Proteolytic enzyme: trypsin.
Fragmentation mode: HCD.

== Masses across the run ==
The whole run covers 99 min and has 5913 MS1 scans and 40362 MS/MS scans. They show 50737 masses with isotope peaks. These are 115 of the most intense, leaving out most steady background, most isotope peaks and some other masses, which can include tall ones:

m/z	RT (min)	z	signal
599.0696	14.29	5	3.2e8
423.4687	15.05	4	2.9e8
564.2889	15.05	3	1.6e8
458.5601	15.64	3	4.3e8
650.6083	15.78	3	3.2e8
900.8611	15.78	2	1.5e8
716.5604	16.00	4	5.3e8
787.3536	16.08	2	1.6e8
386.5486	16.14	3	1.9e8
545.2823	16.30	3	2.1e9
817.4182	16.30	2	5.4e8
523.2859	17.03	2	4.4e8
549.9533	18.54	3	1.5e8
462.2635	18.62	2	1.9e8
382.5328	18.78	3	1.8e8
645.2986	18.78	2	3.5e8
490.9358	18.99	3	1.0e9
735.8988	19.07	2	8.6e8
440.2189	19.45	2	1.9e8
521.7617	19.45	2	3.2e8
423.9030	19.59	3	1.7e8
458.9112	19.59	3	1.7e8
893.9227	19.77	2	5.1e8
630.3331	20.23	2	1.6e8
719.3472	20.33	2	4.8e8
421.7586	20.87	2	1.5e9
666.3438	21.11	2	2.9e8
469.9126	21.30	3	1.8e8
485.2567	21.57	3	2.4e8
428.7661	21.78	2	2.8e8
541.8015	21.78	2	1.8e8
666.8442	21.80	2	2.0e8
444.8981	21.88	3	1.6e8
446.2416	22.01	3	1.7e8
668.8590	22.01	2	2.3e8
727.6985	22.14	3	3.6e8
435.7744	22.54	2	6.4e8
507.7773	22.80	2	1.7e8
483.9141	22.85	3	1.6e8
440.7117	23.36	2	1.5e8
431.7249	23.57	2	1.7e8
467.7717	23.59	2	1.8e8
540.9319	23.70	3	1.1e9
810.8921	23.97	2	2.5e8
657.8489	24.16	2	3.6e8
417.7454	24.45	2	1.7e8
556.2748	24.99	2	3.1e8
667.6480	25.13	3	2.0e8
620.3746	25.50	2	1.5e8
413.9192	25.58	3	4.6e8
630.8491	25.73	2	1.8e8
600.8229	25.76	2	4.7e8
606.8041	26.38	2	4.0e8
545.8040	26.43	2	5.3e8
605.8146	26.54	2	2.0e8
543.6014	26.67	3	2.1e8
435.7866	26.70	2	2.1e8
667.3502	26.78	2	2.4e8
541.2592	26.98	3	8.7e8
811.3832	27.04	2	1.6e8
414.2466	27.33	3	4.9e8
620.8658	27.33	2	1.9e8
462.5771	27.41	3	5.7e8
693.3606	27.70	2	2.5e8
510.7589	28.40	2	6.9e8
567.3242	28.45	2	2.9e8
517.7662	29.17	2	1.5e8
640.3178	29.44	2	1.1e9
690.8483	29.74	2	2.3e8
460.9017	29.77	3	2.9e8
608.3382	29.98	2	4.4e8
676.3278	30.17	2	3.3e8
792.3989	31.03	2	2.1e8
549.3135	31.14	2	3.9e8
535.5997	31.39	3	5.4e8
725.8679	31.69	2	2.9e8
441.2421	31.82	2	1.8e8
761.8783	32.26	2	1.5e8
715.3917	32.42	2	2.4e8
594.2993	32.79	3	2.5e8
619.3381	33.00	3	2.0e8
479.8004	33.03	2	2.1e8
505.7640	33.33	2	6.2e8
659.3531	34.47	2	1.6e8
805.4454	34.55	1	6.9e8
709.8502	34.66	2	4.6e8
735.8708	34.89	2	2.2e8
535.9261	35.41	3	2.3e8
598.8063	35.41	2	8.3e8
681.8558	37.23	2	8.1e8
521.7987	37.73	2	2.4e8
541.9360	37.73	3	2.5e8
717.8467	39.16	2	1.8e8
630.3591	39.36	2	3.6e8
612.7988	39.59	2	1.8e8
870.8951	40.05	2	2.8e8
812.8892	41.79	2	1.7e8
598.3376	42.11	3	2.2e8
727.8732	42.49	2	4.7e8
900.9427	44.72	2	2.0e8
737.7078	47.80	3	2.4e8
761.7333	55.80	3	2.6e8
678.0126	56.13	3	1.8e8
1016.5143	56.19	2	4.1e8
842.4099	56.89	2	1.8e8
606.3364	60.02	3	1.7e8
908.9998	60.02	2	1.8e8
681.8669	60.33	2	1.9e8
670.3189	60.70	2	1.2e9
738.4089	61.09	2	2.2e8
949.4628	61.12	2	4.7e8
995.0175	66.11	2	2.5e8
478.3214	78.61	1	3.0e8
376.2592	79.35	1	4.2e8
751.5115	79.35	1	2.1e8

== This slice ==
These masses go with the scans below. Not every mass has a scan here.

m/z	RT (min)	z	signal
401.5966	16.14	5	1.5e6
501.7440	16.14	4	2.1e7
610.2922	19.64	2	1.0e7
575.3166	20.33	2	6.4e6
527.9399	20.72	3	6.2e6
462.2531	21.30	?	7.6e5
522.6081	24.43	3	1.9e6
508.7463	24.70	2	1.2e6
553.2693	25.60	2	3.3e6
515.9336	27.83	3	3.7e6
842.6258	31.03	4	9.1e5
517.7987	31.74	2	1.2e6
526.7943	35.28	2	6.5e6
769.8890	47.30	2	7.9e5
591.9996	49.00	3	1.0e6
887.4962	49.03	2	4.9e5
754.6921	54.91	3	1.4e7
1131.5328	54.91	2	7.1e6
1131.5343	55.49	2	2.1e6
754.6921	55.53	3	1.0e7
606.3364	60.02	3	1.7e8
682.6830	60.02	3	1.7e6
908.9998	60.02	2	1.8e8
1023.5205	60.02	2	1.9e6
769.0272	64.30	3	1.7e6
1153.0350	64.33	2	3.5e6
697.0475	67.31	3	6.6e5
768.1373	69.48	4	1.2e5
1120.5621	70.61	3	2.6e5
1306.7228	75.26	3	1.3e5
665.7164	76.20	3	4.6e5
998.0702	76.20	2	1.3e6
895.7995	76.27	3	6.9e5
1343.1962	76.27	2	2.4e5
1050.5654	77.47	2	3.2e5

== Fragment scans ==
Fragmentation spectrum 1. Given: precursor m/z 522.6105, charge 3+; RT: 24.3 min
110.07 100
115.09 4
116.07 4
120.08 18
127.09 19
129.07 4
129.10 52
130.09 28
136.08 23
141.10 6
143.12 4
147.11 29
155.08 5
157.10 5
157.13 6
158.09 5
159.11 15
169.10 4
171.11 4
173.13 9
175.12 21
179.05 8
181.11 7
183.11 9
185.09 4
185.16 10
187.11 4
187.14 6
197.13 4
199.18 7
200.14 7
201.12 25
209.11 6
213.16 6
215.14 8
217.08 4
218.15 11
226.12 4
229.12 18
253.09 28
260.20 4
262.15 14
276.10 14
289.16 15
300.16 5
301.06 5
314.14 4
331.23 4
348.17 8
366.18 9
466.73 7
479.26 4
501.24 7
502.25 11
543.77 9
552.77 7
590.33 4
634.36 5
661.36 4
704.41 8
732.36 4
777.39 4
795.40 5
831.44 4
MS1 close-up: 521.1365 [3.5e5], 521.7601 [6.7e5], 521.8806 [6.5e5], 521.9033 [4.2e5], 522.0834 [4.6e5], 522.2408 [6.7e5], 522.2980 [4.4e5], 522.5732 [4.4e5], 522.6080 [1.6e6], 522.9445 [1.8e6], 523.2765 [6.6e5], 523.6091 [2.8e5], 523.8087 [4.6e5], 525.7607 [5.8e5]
What it could be:
1) HDILGSTAHATMLAK (0.99)
Fragment matches:
y1 147.11
y2 218.15
y3 331.23
y6 634.36
b2 253.09
b3 366.18
b4 479.26
b8 795.40
b9^2 466.73
b10^2 502.25
b11^2 552.77
y1-H2O 129.10
y1-NH3 130.09
y2-H2O 200.14
y2-NH3 201.12
b3-H2O 348.17
b8-H2O 777.39
b11-H2O^2 543.77
LG-CO internal 143.12
LG internal 171.11
AH-CO internal 181.11
AH internal 209.11
DI internal 229.12
immonium H 110.07

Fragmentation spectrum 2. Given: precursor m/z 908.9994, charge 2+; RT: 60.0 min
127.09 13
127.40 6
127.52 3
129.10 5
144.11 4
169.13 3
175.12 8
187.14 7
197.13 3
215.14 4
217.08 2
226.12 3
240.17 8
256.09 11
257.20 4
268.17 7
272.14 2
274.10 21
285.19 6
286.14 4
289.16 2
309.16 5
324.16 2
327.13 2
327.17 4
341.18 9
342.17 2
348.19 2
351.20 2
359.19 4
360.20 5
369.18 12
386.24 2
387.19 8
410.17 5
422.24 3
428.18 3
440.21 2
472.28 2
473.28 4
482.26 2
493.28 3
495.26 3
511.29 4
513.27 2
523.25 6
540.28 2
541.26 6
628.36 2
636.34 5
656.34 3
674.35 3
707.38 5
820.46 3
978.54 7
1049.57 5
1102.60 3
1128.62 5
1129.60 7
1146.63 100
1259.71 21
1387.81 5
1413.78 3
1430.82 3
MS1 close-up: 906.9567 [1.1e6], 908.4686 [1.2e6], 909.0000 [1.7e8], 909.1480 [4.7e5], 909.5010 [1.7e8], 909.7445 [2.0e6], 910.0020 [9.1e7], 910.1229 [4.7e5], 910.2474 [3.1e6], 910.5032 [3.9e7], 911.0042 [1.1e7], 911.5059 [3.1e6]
What it could be:
1) GDTIK[Carbamyl]LPAGTIAYLANR (0.90)
Fragment matches:
y1 175.12
y2 289.16
y3 360.20
y4 473.28
y5 636.34
y6 707.38
y7 820.46
y9 978.54
y10 1049.57
y11 1146.63
y12 1259.71
y13 1430.82
b3 274.10
b4 387.19
y2-NH3 272.14
y11-H2O 1128.62
y11-NH3 1129.60
y13-NH3 1413.78
b3-H2O 256.09
b4-H2O 369.18
b5-H2O 540.28
b5-NH3 541.26
a4 359.19
TI-CO internal 187.14
TI-H2O internal 197.13
TI internal 215.14
DT internal 217.08
PAG internal 226.12
IK[Carbamyl]-CO internal 257.20
IK[Carbamyl] internal 285.19
PAGT internal 327.17
IAY internal 348.19
PAGTIA internal 511.29

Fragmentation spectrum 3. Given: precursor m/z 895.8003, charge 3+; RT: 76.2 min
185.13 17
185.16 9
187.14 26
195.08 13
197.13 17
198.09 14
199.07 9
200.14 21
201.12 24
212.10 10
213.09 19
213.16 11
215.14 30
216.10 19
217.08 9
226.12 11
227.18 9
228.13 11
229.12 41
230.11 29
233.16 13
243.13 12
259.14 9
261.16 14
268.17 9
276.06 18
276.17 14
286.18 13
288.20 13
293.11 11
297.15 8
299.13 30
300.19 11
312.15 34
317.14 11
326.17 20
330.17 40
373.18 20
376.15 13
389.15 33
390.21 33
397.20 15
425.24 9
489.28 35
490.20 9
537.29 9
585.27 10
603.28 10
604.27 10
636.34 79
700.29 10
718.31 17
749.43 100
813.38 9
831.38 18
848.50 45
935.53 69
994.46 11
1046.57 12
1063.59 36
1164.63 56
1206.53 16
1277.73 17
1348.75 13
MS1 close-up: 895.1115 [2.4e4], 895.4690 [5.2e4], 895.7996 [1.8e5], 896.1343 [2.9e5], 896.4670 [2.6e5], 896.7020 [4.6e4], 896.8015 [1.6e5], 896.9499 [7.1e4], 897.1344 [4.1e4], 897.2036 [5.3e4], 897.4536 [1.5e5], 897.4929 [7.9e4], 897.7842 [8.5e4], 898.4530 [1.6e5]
What it could be:
1) LDTLC[Carbamidomethyl]DLYETLAITQSVIFVNTR (0.99)
Fragment matches:
y2 276.17
y3 390.21
y4 489.28
y5 636.34
y6 749.43
y7 848.50
y8 935.53
y9 1063.59
y10 1164.63
y11 1277.73
y12 1348.75
b2 229.12
b3 330.17
b5 603.28
b6 718.31
b7 831.38
b8 994.46
y2-NH3 259.14
y3-NH3 373.18
y9-NH3 1046.57
b3-H2O 312.15
b4-H2O 425.24
b5-H2O 585.27
b6-H2O 700.29
b7-H2O 813.38
b10-H2O 1206.53
a2 201.12
LA internal 185.13
VI-CO internal 185.16
TL-CO internal 187.14
TL-H2O internal 197.13
QS-H2O internal 198.09
DT-H2O internal 199.07
TQ-H2O internal 212.10
VI internal 213.16
TL internal 215.14
QS internal 216.10
DT internal 217.08
TQ internal 230.11
IF-CO internal 233.16
IF internal 261.16
TLA-H2O internal 268.17
C[Carbamidomethyl]D internal 276.06
TLA internal 286.18
YE internal 293.11
TQS-H2O internal 299.13
SVI internal 300.19
TQS internal 317.14
LC[Carbamidomethyl]D internal 389.15
DTLC[Carbamidomethyl] internal 490.20

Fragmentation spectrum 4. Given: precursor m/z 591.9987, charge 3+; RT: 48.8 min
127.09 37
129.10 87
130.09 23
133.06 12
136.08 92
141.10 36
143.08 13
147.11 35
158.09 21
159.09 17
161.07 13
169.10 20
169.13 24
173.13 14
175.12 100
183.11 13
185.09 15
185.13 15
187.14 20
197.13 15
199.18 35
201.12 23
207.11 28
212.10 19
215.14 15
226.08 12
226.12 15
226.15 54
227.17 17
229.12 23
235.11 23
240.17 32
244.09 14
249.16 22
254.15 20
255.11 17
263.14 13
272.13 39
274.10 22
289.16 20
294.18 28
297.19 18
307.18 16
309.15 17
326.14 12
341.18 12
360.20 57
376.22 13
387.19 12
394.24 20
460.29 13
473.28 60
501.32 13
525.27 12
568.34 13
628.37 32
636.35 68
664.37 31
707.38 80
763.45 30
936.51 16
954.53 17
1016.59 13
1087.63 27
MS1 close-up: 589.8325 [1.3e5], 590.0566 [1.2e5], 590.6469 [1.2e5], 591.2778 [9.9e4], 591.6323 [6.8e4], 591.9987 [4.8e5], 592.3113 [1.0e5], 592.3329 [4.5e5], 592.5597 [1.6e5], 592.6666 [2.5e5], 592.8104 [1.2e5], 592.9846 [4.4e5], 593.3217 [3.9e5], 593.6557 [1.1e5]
Relative to scan 2, the neutral mass is about 43.01 Da lighter. The peaks in common include that scan's b3, b4, y1, y2, y3, y4, y5 and y6.
What it could be:
1) GDTIKLPAGTIAYLANR (0.99)
Fragment matches:
y1 175.12
y2 289.16
y3 360.20
y4 473.28
y5 636.35
y6 707.38
b3 274.10
b4 387.19
b6 628.37
b10 954.53
y1-NH3 158.09
y2-NH3 272.13
b10-H2O 936.51
PAG internal 226.12
immonium Y 136.08

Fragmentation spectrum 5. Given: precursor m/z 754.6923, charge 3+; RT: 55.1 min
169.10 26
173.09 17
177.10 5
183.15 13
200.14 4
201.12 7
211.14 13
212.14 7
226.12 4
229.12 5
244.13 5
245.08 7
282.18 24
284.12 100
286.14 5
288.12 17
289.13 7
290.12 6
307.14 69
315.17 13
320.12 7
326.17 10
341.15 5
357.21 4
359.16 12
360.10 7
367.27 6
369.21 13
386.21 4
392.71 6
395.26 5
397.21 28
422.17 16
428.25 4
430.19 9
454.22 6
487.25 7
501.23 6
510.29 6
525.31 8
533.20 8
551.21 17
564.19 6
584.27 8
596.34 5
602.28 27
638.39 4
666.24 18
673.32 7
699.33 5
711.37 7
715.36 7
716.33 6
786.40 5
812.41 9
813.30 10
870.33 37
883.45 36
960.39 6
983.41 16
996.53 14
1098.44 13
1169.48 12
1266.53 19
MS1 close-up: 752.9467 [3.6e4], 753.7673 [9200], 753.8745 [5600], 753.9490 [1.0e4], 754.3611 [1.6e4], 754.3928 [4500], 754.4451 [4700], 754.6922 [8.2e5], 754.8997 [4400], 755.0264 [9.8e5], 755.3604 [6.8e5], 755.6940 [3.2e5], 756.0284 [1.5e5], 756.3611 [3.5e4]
What it could be:
1) TADAKDPLAIPADLGFDEDC[Carbamidomethyl]K (0.99)
Fragment matches:
y2 307.14
y3 422.17
y4 551.21
y5 666.24
y7 870.33
y8 983.41
y9 1098.44
y10 1169.48
y11 1266.53
b2 173.09
b3 288.12
b4 359.16
b5 487.25
b5^2 244.13
b6 602.28
b7 699.33
b8 812.41
b9 883.45
b10 996.53
y2-H2O 289.13
y2-NH3 290.12
y4-H2O 533.20
b4-H2O 341.15
b6-H2O 584.27
PA internal 169.10
PL-CO internal 183.15
AK internal 200.14
DL-CO internal 201.12
PL internal 211.14
DL internal 229.12
DE internal 245.08
PLA internal 282.18
PAD internal 284.12
DLG internal 286.14
DAK internal 315.17
GFD internal 320.12
DPL internal 326.17
DED internal 360.10
ADAK internal 386.21
PLAI internal 395.26
DPLA internal 397.21
DAKD internal 430.19

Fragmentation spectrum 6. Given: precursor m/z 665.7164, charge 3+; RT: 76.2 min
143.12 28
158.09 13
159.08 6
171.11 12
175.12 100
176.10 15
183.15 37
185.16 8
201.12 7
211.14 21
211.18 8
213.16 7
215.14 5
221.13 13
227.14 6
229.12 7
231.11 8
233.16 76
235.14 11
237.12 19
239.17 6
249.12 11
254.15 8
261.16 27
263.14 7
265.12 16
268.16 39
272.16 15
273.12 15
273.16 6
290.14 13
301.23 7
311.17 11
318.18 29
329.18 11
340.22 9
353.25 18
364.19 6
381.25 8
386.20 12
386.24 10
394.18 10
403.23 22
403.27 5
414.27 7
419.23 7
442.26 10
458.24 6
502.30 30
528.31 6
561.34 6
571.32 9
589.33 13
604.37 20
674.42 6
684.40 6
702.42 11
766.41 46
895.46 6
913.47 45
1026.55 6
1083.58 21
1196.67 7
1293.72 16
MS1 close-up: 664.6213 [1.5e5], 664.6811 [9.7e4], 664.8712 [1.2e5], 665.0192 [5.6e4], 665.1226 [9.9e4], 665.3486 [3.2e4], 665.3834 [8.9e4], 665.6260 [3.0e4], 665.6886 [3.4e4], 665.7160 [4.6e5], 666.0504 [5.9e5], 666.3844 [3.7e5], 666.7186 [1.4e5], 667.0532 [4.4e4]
What it could be:
1) FIGITGLPLGIFTYVLDR (0.99)
Fragment matches:
y1 175.12
y2 290.14
y3 403.23
y4 502.30
y6 766.41
y7 913.47
y9 1083.58
y10 1196.67
y11 1293.72
b2 261.16
b3 318.18
b6 589.33
b7 702.42
y1-NH3 158.09
y2-NH3 273.12
y3-NH3 386.20
y7-H2O 895.46
b6-H2O 571.32
b7-H2O 684.40
a2 233.16
a6 561.34
a7 674.42
IG-CO internal 143.12
TG internal 159.08
IG internal 171.11
LP-CO internal 183.15
VL-CO internal 185.16
LD-CO internal 201.12
LP internal 211.14
VL internal 213.16
IT internal 215.14
FT-CO internal 221.13
LD internal 229.12
FT-H2O internal 231.11
YV-CO internal 235.14
TY-CO internal 237.12
FT internal 249.12
GIT-H2O internal 254.15
YV internal 263.14
TY internal 265.12
GLP internal 268.16
GIT internal 272.16
GITG internal 329.18
TYV internal 364.19
GLPL internal 381.25
GIFT internal 419.23
PLGIF internal 528.31

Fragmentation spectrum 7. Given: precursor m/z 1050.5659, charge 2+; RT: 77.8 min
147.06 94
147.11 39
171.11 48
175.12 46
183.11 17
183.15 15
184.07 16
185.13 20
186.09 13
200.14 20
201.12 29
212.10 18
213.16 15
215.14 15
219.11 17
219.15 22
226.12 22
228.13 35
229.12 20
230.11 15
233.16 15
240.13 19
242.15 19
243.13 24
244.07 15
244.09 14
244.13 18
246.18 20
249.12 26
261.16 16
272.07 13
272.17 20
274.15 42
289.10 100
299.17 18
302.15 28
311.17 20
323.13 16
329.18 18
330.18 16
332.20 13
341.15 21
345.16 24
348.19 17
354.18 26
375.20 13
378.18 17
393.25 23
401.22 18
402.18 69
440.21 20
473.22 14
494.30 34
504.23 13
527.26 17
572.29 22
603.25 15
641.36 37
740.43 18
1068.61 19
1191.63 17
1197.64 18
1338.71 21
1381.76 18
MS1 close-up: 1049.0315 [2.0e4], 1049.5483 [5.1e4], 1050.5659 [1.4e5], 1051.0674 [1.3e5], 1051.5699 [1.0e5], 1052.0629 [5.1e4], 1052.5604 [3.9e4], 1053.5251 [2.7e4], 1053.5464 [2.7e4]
What it could be:
1) AVC[Propionamide]NLFALEGATVVFTFVK (0.70)
Fragment matches:
y1 147.11
y2 246.18
y3 393.25
y4 494.30
y5 641.36
y6 740.43
y10 1068.61
y11 1197.64
y13 1381.76
b2 171.11
b3 345.16
b5 572.29
GAT-H2O internal 212.10
GAT internal 230.11
GATV internal 329.18
VFT-H2O internal 330.18
LFA internal 332.20
VFT internal 348.19
NLF internal 375.20
C[Propionamide]NL internal 402.18

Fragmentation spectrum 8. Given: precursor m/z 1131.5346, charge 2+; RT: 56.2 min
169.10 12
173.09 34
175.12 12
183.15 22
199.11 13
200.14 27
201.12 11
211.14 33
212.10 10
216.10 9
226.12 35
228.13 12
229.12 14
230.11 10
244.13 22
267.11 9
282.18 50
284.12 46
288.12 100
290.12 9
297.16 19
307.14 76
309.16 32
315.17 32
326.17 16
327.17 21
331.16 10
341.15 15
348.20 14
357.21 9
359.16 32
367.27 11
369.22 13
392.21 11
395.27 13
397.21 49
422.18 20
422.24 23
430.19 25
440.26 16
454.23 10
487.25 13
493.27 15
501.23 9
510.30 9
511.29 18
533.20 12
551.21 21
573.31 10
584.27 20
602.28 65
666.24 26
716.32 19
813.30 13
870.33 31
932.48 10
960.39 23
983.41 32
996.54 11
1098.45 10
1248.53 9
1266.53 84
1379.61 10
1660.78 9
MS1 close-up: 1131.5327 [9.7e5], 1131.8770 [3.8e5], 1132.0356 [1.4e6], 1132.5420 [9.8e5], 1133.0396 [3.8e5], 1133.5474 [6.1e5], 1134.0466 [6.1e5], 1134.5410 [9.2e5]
Same neutral mass as scan 5, at another charge. Shared peaks include scan 5's b10, y2, y4, y5, y7, y8, y9 and y11.
What it could be:
1) TADAKDPLAIPADLGFDEDC[Carbamidomethyl]K (0.99)
Fragment matches:
y2 307.14
y4 551.21
y5 666.24
y6 813.30
y7 870.33
y8 983.41
y9 1098.45
y11 1266.53
y12 1379.61
y15 1660.78
b2 173.09
b3 288.12
b4 359.16
b5 487.25
b6 602.28
b10 996.54
y2-NH3 290.12
y4-H2O 533.20
y11-H2O 1248.53
b4-H2O 341.15
b6-H2O 584.27
a4 331.16
PA internal 169.10
PL-CO internal 183.15
AK internal 200.14
DL-CO internal 201.12
PL internal 211.14
DL internal 229.12
KD internal 244.13
PLA internal 282.18
PAD internal 284.12
DAK internal 315.17
DPL internal 326.17
PLAI internal 395.27
DPLA internal 397.21
DAKD internal 430.19
PADLG internal 454.23

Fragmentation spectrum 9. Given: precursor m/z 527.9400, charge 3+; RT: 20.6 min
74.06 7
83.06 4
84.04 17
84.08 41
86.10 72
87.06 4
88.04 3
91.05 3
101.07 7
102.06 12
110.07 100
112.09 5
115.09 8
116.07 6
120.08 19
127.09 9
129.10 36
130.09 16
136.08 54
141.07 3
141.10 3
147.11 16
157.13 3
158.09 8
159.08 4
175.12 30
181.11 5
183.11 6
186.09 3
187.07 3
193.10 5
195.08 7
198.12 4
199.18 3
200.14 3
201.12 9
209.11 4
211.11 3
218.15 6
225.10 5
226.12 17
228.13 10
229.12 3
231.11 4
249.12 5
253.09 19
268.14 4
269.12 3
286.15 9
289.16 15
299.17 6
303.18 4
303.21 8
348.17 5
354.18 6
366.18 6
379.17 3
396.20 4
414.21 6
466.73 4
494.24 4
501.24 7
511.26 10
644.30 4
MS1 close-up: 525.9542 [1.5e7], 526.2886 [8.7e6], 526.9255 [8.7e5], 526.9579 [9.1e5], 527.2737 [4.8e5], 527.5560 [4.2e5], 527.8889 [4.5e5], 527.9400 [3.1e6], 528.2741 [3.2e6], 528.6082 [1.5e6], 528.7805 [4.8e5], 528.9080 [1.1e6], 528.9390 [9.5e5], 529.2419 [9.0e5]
Against scan 1, this peptide measures about 15.99 Da heavier. Recurring here: that scan's b2, b3, b9^2, y1 and y2.
What it could be:
1) HDILGSTAHATM[Oxidation]LAK (0.90)
Fragment matches:
y1 147.11
y1^2 74.06
y2 218.15
b2 253.09
b3 366.18
b9^2 466.73
y1-H2O 129.10
y1-NH3 130.09
y2-H2O 200.14
y2-NH3 201.12
b3-H2O 348.17
a2 225.10
immonium K-NH3 84.08
immonium L/I 86.10
immonium D 88.04
immonium H 110.07

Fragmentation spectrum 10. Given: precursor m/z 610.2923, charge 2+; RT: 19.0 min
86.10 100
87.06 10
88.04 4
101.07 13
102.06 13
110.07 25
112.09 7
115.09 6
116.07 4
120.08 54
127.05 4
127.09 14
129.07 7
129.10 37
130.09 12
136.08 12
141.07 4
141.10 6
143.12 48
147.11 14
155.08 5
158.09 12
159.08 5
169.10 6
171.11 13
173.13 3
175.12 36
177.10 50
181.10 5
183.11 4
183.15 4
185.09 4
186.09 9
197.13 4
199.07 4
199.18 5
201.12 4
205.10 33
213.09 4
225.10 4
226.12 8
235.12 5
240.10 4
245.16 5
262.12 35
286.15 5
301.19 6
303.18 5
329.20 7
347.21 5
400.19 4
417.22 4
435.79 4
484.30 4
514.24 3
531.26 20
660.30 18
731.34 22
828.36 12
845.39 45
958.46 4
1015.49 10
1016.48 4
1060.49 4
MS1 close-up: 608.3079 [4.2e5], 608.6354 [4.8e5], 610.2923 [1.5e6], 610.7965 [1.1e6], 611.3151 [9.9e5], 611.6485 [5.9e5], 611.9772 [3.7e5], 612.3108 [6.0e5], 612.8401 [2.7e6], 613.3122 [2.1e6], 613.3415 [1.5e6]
What it could be:
1) GFGINAENNQR (0.99)
Fragment matches:
y1 175.12
y2 303.18
y3 417.22
y4 531.26
y5 660.30
y6 731.34
y7 845.39
y8 958.46
y9 1015.49
b2 205.10
b3 262.12
y1-NH3 158.09
y2-NH3 286.15
y3-NH3 400.19
y4-NH3 514.24
y7-NH3 828.36
a2 177.10
GI-CO internal 143.12
GI internal 171.11
NA internal 186.09
immonium L/I 86.10
immonium N 87.06
immonium Q 101.07
immonium E 102.06
immonium R-NH3 112.09
immonium F 120.08

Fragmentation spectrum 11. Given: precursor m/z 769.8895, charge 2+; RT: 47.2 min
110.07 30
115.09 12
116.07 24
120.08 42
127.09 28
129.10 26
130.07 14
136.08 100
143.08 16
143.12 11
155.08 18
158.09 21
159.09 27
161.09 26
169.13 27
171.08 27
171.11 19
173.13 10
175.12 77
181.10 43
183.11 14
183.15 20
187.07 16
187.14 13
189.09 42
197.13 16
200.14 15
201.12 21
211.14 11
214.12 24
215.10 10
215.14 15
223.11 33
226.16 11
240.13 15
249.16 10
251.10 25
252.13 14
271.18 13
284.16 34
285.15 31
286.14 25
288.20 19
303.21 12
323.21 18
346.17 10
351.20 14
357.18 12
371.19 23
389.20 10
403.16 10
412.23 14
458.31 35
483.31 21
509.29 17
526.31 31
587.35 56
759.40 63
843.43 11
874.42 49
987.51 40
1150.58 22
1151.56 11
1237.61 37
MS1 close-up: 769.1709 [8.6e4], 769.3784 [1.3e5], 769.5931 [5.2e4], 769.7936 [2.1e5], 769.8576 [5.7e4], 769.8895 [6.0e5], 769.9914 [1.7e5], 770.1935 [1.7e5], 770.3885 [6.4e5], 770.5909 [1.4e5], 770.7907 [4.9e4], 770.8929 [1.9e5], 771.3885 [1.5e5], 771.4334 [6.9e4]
What it could be:
1) STISYIDGDEGILR (0.99)
Fragment matches:
y1 175.12
y2 288.20
y4 458.31
y5 587.35
y7 759.40
y8 874.42
y9 987.51
y10 1150.58
y11 1237.61
b2 189.09
b4 389.20
y1-NH3 158.09
y2-NH3 271.18
b2-H2O 171.08
b3-H2O 284.16
b4-H2O 371.19
a2 161.09
GI-CO internal 143.12
GI internal 171.11
IS-CO internal 173.13
IS-H2O internal 183.11
EG internal 187.07
TI-CO internal 187.14
TI-H2O internal 197.13
IS internal 201.12
TI internal 215.14
SY-CO internal 223.11
SY internal 251.10
IDG internal 286.14
immonium Y 136.08

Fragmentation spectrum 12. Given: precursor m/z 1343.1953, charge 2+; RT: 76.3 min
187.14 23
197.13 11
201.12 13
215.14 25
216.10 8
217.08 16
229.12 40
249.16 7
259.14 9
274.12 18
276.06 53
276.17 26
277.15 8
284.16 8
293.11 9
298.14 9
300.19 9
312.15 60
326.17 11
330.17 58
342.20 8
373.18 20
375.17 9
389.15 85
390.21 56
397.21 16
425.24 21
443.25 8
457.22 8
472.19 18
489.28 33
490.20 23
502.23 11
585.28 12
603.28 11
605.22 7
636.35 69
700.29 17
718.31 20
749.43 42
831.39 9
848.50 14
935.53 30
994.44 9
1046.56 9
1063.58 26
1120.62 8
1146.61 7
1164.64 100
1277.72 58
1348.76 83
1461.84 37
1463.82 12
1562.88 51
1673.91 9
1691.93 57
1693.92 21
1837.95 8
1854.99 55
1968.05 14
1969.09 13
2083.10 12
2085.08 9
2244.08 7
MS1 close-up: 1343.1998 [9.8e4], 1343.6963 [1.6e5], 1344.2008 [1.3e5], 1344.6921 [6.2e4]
Same neutral mass as scan 3, at another charge and at about the same time. The peaks in common include that scan's y5, y6, y7, y8, y9, y10, y11 and y12.
What it could be:
1) LDTLC[Carbamidomethyl]DLYETLAITQSVIFVNTR (0.99)
Fragment matches:
y2 276.17
y3 390.21
y4 489.28
y5 636.35
y6 749.43
y7 848.50
y8 935.53
y9 1063.58
y10 1164.64
y11 1277.72
y12 1348.76
y13 1461.84
y14 1562.88
y15 1691.93
y16 1854.99
y18 2083.10
b2 229.12
b3 330.17
b4 443.25
b5 603.28
b6 718.31
b7 831.39
b8 994.44
y2-NH3 259.14
y3-NH3 373.18
y9-NH3 1046.56
y15-H2O 1673.91
y16-NH3 1837.95
b3-H2O 312.15
b4-H2O 425.24
b5-H2O 585.28
b6-H2O 700.29
a2 201.12
TL-CO internal 187.14
TL-H2O internal 197.13
TL internal 215.14
QS internal 216.10
DT internal 217.08
LY-CO internal 249.16
LC[Carbamidomethyl] internal 274.12
C[Carbamidomethyl]D internal 276.06
LY internal 277.15
YE internal 293.11
SVI internal 300.19
TLC[Carbamidomethyl] internal 375.17
LC[Carbamidomethyl]D internal 389.15
DTLC[Carbamidomethyl] internal 490.20
LC[Carbamidomethyl]DL internal 502.23

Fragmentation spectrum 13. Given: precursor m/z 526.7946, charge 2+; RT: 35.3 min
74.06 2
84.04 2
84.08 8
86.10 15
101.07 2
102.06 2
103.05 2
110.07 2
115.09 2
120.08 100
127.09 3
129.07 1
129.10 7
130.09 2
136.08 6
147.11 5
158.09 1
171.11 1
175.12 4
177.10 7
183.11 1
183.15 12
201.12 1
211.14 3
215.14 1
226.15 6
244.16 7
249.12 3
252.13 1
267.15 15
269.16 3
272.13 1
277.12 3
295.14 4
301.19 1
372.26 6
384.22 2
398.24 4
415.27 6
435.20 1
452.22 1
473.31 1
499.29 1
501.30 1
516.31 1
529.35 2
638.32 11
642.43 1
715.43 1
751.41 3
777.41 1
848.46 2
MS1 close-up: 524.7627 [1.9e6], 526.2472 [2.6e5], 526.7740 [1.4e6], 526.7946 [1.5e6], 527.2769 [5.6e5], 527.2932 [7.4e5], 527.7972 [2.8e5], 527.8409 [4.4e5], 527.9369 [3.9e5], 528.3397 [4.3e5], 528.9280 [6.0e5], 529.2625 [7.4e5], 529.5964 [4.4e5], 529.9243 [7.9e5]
What it could be:
1) FFEITPK[Carbamyl]K (0.45)
Fragment matches:
y1 147.11
y3 415.27
y4 516.31
b2 295.14
y1-H2O 129.10
y1-NH3 130.09
y2-NH3 301.19
y3-NH3 398.24
y4-NH3 499.29
a2 267.15
IT internal 215.14
FE-CO internal 249.12
PK[Carbamyl] internal 269.16
FE internal 277.12
immonium T 74.06
immonium E-H2O 84.04
immonium K-NH3 84.08
immonium L/I 86.10
immonium E 102.06
immonium F 120.08

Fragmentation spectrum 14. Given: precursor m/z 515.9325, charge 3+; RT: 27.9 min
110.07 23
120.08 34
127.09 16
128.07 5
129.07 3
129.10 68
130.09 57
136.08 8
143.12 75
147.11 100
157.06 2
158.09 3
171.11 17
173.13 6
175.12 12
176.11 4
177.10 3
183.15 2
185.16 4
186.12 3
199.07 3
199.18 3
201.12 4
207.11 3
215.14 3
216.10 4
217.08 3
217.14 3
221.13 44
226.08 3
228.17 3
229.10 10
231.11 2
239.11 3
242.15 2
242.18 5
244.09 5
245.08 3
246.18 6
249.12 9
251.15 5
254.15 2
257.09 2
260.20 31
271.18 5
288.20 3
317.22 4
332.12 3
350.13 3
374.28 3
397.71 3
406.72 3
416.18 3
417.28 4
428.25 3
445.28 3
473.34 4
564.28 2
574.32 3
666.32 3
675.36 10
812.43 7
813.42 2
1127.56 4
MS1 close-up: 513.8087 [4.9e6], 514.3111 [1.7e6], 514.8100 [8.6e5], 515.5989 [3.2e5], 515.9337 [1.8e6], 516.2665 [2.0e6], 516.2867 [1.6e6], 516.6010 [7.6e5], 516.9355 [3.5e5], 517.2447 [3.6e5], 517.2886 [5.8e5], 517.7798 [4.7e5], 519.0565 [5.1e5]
What it could be:
1) AVTFSDLHTEQGIK (0.90)
Fragment matches:
y1 147.11
y2 260.20
y3 317.22
y4 445.28
y5 574.32
y6 675.36
y7 812.43
y7^2 406.72
y10 1127.56
y10^2 564.28
b2 171.11
y1-H2O 129.10
y1-NH3 130.09
y2-H2O 242.18
y4-NH3 428.25
y7-H2O^2 397.71
b3-H2O 254.15
a2 143.12
VT-CO internal 173.13
VT internal 201.12
TF-CO internal 221.13
TF-H2O internal 231.11
HT internal 239.11
TF internal 249.12
LH internal 251.15
FSD-H2O internal 332.12
FSD internal 350.13
TEQG internal 416.18
immonium H 110.07
immonium F 120.08

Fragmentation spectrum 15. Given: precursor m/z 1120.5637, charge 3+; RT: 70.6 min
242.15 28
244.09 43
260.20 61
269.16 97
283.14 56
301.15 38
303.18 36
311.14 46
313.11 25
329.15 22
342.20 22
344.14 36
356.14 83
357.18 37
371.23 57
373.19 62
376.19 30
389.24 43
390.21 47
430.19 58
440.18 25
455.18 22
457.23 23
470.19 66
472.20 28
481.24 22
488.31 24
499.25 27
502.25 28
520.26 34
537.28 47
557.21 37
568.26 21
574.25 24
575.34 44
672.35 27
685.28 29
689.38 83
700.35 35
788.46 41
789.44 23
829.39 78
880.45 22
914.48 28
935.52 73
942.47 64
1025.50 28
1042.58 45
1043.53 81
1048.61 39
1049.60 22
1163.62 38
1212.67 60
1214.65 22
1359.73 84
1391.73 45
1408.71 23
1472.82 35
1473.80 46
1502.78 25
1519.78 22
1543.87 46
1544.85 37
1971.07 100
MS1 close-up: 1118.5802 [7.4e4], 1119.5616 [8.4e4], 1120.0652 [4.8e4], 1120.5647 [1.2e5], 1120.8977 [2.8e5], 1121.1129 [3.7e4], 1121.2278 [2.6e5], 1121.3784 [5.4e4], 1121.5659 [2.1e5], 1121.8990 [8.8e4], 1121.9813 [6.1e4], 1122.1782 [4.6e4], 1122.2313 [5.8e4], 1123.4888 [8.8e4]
What it could be:
1) [Carbamidomethyl]-FGKFYEITPEENSQLQDLDIFVNSVEIK (0.60)
2) FGK[Carbamidomethyl]FYEITPEENSQLQDLDIFVNSVEIK (0.15)
Localization is not certain.
Fragment matches for the leading candidate:
y2 260.20
y3 389.24
y4 488.31
y5 575.34
y6 689.38
y7 788.46
y8 935.52
y9 1048.61
y10 1163.62
y12 1391.73
y13 1519.78
b3 390.21
b4 537.28
b5 700.35
b6 829.39
b7 942.47
b8 1043.53
y3-H2O 371.23
y6-NH3 672.35
y13-NH3 1502.78
b3-NH3 373.19
b4-NH3 520.26
b8-H2O 1025.50
a7 914.48
QL internal 242.15
EN internal 244.09
FY-CO internal 283.14
VNS internal 301.15
FY internal 311.14
LDI internal 342.20
DLD internal 344.14
PEE internal 356.14
DIF internal 376.19
NSVE internal 430.19
FYE internal 440.18
PEEN internal 470.19
QDLD internal 472.20
PEENSQ internal 685.28

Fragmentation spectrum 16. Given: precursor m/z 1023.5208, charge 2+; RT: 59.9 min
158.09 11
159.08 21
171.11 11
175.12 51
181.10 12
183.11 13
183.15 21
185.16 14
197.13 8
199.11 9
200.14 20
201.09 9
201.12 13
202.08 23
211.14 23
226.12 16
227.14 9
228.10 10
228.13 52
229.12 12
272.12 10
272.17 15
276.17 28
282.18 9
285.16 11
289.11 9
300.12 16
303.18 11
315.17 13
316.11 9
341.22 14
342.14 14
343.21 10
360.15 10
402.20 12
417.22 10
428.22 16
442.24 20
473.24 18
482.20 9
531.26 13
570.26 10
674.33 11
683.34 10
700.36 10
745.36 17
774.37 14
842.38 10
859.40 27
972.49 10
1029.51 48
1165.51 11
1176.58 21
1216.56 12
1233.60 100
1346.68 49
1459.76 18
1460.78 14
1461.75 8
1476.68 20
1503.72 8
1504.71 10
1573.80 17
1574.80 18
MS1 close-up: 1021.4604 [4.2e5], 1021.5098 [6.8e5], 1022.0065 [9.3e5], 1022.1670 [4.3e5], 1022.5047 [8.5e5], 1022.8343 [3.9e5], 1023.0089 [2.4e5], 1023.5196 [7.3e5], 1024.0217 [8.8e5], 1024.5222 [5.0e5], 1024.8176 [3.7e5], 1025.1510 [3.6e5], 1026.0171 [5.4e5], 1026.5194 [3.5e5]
Compared with scan 10, this peptide measures about 826.46 Da heavier. Recurring here: scan 10's y1, y2, y3 and y4.
What it could be:
1) ASSNLNLLGFGINAE[Methyl]NNQR (0.90)
Fragment matches:
y1 175.12
y2 303.18
y3 417.22
y4 531.26
y5 674.33
y6 745.36
y7 859.40
y8 972.49
y9 1029.51
y10 1176.58
y11 1233.60
y12 1346.68
y13 1459.76
y14 1573.80
b2 159.08
b4 360.15
b5 473.24
b7 700.36
y1-NH3 158.09
y7-NH3 842.38
y11-NH3 1216.56
b3-H2O 228.10
b4-H2O 342.14
b6-NH3 570.26
b7-NH3 683.34
LG internal 171.11
NL-CO internal 200.14
SN internal 202.08
NL internal 228.13
GIN internal 285.16
SSN internal 289.11
SNL internal 315.17
LNL internal 341.22
SSNL internal 402.20
y14+i 1574.80

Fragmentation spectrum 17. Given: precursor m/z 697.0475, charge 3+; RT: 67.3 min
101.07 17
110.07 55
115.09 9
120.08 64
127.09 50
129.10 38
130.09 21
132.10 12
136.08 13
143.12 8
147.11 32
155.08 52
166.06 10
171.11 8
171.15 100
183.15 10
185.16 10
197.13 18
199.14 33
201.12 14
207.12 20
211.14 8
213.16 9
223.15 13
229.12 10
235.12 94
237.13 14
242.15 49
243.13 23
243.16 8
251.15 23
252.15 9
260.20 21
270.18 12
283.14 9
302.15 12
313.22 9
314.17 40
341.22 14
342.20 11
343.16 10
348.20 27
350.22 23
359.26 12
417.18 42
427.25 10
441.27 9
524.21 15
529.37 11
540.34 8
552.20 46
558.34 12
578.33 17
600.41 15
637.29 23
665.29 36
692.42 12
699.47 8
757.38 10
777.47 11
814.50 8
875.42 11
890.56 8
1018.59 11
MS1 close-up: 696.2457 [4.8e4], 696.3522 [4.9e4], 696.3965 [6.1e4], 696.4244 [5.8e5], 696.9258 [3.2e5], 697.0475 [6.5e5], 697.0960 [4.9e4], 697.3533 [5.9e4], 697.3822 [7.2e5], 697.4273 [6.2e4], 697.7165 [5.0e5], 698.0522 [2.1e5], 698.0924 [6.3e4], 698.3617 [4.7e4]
What it could be:
1) DSDPHLPIVPGFDVAGIVIK (0.99)
Fragment matches:
y1 147.11
y2 260.20
y3 359.26
y5 529.37
y6 600.41
y7 699.47
y8 814.50
y10 1018.59
b5 552.20
b6 665.29
b8 875.42
y1-H2O 129.10
y1-NH3 130.09
a5 524.21
a6 637.29
AGI internal 242.15
GIV internal 270.18
PGF internal 302.15
VAGI internal 341.22
DVAG internal 343.16
PHL internal 348.20
PGFD internal 417.18
PHLPI internal 558.34
immonium H 110.07
immonium F 120.08

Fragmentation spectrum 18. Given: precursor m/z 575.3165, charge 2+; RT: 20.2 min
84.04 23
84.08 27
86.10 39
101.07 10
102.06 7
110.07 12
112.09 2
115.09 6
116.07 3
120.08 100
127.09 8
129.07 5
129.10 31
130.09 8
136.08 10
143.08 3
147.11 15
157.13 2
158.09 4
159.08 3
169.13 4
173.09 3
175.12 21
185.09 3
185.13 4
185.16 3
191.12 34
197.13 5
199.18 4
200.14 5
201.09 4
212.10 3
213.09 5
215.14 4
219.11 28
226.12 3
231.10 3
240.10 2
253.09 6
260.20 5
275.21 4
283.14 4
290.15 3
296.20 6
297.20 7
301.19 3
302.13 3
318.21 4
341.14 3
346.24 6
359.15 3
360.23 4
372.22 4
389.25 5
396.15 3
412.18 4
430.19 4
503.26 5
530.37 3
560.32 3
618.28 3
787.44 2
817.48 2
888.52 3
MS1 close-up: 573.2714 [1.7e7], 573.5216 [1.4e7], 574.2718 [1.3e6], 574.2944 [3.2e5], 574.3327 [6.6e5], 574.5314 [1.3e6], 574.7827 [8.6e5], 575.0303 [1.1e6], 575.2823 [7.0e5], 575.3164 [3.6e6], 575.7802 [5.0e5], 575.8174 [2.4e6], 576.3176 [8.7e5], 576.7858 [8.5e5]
What it could be:
1) FAAGTEAIAK[Carbamyl]K (0.50)
2) [Carbamyl]-FAAGTEAIAKK (0.30)
Localization is not certain.
Fragment matches for the leading candidate:
y1 147.11
y2 318.21
y3 389.25
b2 219.11
b3 290.15
y1-H2O 129.10
y1-NH3 130.09
y2-NH3 301.19
y3-NH3 372.22
a2 191.12
AG-CO internal 101.07
AA-CO internal 115.09
AG internal 129.07
AA internal 143.08
AI-CO internal 157.13
GT internal 159.08
EA-CO internal 173.09
AI internal 185.13
EA internal 201.09
TE-H2O internal 213.09
TE internal 231.10
TEA internal 302.13
AGTE internal 359.15
immonium E-H2O 84.04
immonium K-NH3 84.08
immonium L/I 86.10
immonium E 102.06
immonium F 120.08

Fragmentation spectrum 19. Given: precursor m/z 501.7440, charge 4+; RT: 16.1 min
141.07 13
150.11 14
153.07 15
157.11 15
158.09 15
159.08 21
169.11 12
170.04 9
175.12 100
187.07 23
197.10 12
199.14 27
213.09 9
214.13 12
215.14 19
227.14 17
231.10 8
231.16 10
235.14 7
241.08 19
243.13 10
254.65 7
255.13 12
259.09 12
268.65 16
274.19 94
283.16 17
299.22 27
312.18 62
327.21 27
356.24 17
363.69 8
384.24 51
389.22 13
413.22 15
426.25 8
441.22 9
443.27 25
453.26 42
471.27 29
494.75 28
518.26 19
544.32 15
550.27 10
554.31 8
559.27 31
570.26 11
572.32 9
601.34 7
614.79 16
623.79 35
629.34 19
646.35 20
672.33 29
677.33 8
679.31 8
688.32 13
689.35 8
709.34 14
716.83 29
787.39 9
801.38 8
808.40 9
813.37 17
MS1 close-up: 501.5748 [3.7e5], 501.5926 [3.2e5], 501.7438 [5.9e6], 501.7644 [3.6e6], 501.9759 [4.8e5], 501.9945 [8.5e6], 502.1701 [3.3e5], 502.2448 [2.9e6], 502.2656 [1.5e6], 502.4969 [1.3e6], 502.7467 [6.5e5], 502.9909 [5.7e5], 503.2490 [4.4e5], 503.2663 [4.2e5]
What it could be:
1) RGIGSTGEEEYVREEHR (0.99)
Fragment matches:
y1 175.12
y2 312.18
y3 441.22
y4 570.26
y5^2 363.69
y6^2 413.22
y7^2 494.75
y8^2 559.27
y9^2 623.79
y10^2 688.32
y11^2 716.83
b2 214.13
b3 327.21
b4 384.24
b5 471.27
b6 572.32
b7 629.34
y1-H2O 157.11
y1-NH3 158.09
y5-NH3 709.34
y6-NH3 808.40
y8-H2O^2 550.27
y9-H2O^2 614.79
y10-H2O^2 679.31
b2-NH3 197.10
b5-H2O 453.26
b6-H2O 554.31
a3 299.22
a4 356.24
a5 443.27
a6 544.32
a7 601.34
TG-H2O internal 141.07
TG internal 159.08
GE internal 187.07
EE-CO internal 231.10
EE-H2O internal 241.08
EE internal 259.09

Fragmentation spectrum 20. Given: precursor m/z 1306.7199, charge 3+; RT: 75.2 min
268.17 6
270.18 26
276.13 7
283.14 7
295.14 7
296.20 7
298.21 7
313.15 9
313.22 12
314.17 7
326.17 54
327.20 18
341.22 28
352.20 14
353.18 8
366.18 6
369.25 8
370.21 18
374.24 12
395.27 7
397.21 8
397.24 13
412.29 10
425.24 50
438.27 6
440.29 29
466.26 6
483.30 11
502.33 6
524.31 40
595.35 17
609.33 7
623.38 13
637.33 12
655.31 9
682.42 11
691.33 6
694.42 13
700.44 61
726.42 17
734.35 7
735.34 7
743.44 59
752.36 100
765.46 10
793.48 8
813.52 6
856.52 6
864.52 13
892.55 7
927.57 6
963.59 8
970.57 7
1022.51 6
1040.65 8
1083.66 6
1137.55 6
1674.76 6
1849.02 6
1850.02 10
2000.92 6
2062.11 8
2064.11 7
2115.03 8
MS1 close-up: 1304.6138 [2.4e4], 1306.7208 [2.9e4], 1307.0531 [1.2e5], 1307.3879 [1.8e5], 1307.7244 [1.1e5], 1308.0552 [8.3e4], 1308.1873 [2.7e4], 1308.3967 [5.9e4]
What it could be: no reliable match

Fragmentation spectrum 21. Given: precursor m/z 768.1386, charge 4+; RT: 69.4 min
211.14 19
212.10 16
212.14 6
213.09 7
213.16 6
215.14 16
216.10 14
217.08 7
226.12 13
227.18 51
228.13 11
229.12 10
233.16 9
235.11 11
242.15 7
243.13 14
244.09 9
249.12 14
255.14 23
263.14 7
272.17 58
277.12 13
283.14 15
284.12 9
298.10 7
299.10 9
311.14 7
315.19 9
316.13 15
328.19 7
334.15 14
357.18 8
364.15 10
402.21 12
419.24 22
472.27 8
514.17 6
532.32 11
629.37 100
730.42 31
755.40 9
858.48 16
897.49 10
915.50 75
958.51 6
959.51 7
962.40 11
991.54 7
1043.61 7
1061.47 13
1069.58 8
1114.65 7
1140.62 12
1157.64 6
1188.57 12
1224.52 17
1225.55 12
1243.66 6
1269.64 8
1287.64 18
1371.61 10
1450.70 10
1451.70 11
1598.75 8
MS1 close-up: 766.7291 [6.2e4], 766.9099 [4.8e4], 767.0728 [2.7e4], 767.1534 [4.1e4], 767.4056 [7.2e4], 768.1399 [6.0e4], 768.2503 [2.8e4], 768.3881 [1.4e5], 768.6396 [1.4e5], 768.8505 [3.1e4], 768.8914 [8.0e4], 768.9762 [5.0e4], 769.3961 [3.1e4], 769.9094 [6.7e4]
What it could be: unassigned

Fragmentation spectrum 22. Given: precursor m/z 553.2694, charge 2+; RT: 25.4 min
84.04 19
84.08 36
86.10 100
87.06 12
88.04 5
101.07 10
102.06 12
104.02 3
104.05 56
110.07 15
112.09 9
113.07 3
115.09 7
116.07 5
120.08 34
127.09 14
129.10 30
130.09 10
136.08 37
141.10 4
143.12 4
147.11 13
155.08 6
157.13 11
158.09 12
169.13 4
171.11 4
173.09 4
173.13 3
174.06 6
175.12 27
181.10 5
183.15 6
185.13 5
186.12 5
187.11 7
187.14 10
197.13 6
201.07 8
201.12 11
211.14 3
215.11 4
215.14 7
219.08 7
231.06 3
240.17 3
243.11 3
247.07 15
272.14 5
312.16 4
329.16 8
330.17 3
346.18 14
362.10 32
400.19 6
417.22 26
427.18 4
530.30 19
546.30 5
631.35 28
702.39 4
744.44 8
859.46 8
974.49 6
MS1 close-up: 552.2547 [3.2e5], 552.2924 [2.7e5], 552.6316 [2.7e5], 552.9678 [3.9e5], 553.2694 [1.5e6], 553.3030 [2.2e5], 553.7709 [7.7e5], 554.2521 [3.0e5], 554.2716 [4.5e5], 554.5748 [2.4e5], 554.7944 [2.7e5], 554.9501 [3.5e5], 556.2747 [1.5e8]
What it could be:
1) MDDLTIAGGGR (0.99)
Fragment matches:
y1 175.12
y4 346.18
y5 417.22
y6 530.30
y7 631.35
y8 744.44
y9 859.46
y10 974.49
b2 247.07
b3 362.10
y1-NH3 158.09
y2-NH3 215.11
y3-NH3 272.14
y4-NH3 329.16
y5-NH3 400.19
a2 219.08
IA-CO internal 157.13
IA internal 185.13
LT-CO internal 187.14
LT-H2O internal 197.13
LT internal 215.14
DD internal 231.06
AGGG internal 243.11
DLT-H2O internal 312.16
DLT internal 330.17
immonium L/I 86.10
immonium D 88.04
immonium M 104.05
immonium R-NH3 112.09

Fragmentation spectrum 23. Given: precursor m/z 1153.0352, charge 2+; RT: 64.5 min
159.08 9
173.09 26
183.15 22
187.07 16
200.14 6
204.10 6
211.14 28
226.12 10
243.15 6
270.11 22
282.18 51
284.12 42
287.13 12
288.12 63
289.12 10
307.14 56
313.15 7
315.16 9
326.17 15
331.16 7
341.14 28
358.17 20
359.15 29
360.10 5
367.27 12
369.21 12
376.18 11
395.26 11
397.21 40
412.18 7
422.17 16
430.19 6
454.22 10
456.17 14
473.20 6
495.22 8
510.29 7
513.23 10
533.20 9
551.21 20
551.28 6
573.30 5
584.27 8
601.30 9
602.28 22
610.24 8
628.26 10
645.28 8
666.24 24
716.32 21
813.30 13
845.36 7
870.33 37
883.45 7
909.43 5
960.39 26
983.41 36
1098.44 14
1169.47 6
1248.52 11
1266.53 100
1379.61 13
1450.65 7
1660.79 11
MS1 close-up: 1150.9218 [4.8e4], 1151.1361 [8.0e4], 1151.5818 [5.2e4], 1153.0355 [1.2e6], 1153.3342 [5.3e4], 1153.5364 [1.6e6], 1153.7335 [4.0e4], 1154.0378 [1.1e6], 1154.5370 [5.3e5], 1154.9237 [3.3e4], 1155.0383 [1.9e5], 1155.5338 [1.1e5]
Relative to scan 5, this peptide measures about 43.00 Da heavier. Shared peaks include scan 5's y3, y4, y5, y7, y8, y9, y10 and y11. Moved by the same mass: that scan's b6 to 645.28.
What it could be:
1) TADAK[Carbamyl]DPLAIPADLGFDEDC[Carbamidomethyl]K (0.90)
Fragment matches:
y2 307.14
y3 422.17
y4 551.21
y5 666.24
y6 813.30
y7 870.33
y8 983.41
y9 1098.44
y10 1169.47
y11 1266.53
y12 1379.61
y13 1450.65
y15 1660.79
b2 173.09
b3 288.12
b4 359.15
b6 645.28
y4-H2O 533.20
y11-H2O 1248.52
b3-H2O 270.11
b4-H2O 341.14
b5-NH3 513.23
b6-NH3 628.26
b9-NH3 909.43
a4 331.16
AD-CO internal 159.08
PL-CO internal 183.15
AD internal 187.07
PL internal 211.14
AK[Carbamyl] internal 243.15
PLA internal 282.18
PAD internal 284.12
K[Carbamyl]D internal 287.13
DPL internal 326.17
DAK[Carbamyl] internal 358.17
DED internal 360.10
PLAI internal 395.26
DPLA internal 397.21
DAK[Carbamyl]D internal 473.20
PADLGF internal 601.30

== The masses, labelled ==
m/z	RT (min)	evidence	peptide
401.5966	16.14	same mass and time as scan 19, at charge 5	RGIGSTGEEEYVREEHR
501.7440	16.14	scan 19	RGIGSTGEEEYVREEHR
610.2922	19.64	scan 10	GFGINAENNQR
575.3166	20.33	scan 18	FAAGTEAIAK[Carbamyl]K (uncertain)
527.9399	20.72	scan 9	HDILGSTAHATM[Oxidation]LAK
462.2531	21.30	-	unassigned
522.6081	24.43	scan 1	HDILGSTAHATMLAK
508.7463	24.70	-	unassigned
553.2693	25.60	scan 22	MDDLTIAGGGR
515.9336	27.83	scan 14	AVTFSDLHTEQGIK
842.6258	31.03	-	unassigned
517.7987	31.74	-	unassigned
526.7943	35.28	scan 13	FFEITPK[Carbamyl]K (only a guess)
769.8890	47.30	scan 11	STISYIDGDEGILR
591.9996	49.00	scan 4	GDTIKLPAGTIAYLANR
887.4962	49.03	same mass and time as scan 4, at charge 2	GDTIKLPAGTIAYLANR
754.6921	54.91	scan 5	TADAKDPLAIPADLGFDEDC[Carbamidomethyl]K
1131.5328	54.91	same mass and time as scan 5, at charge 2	TADAKDPLAIPADLGFDEDC[Carbamidomethyl]K
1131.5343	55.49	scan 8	TADAKDPLAIPADLGFDEDC[Carbamidomethyl]K
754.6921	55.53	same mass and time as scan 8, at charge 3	TADAKDPLAIPADLGFDEDC[Carbamidomethyl]K
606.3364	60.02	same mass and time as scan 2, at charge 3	GDTIK[Carbamyl]LPAGTIAYLANR
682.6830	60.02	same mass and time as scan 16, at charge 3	ASSNLNLLGFGINAE[Methyl]NNQR
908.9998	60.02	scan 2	GDTIK[Carbamyl]LPAGTIAYLANR
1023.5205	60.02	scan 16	ASSNLNLLGFGINAE[Methyl]NNQR
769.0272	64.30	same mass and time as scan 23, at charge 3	TADAK[Carbamyl]DPLAIPADLGFDEDC[Carbamidomethyl]K
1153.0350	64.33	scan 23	TADAK[Carbamyl]DPLAIPADLGFDEDC[Carbamidomethyl]K
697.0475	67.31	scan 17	DSDPHLPIVPGFDVAGIVIK
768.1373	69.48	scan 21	unassigned
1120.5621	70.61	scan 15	[Carbamidomethyl]-FGKFYEITPEENSQLQDLDIFVNSVEIK (uncertain)
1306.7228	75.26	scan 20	unassigned
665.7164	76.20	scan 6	FIGITGLPLGIFTYVLDR
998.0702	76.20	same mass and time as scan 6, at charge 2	FIGITGLPLGIFTYVLDR
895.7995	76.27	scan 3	LDTLC[Carbamidomethyl]DLYETLAITQSVIFVNTR
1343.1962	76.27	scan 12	LDTLC[Carbamidomethyl]DLYETLAITQSVIFVNTR
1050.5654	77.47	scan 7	AVC[Propionamide]NLFALEGATVVFTFVK (uncertain)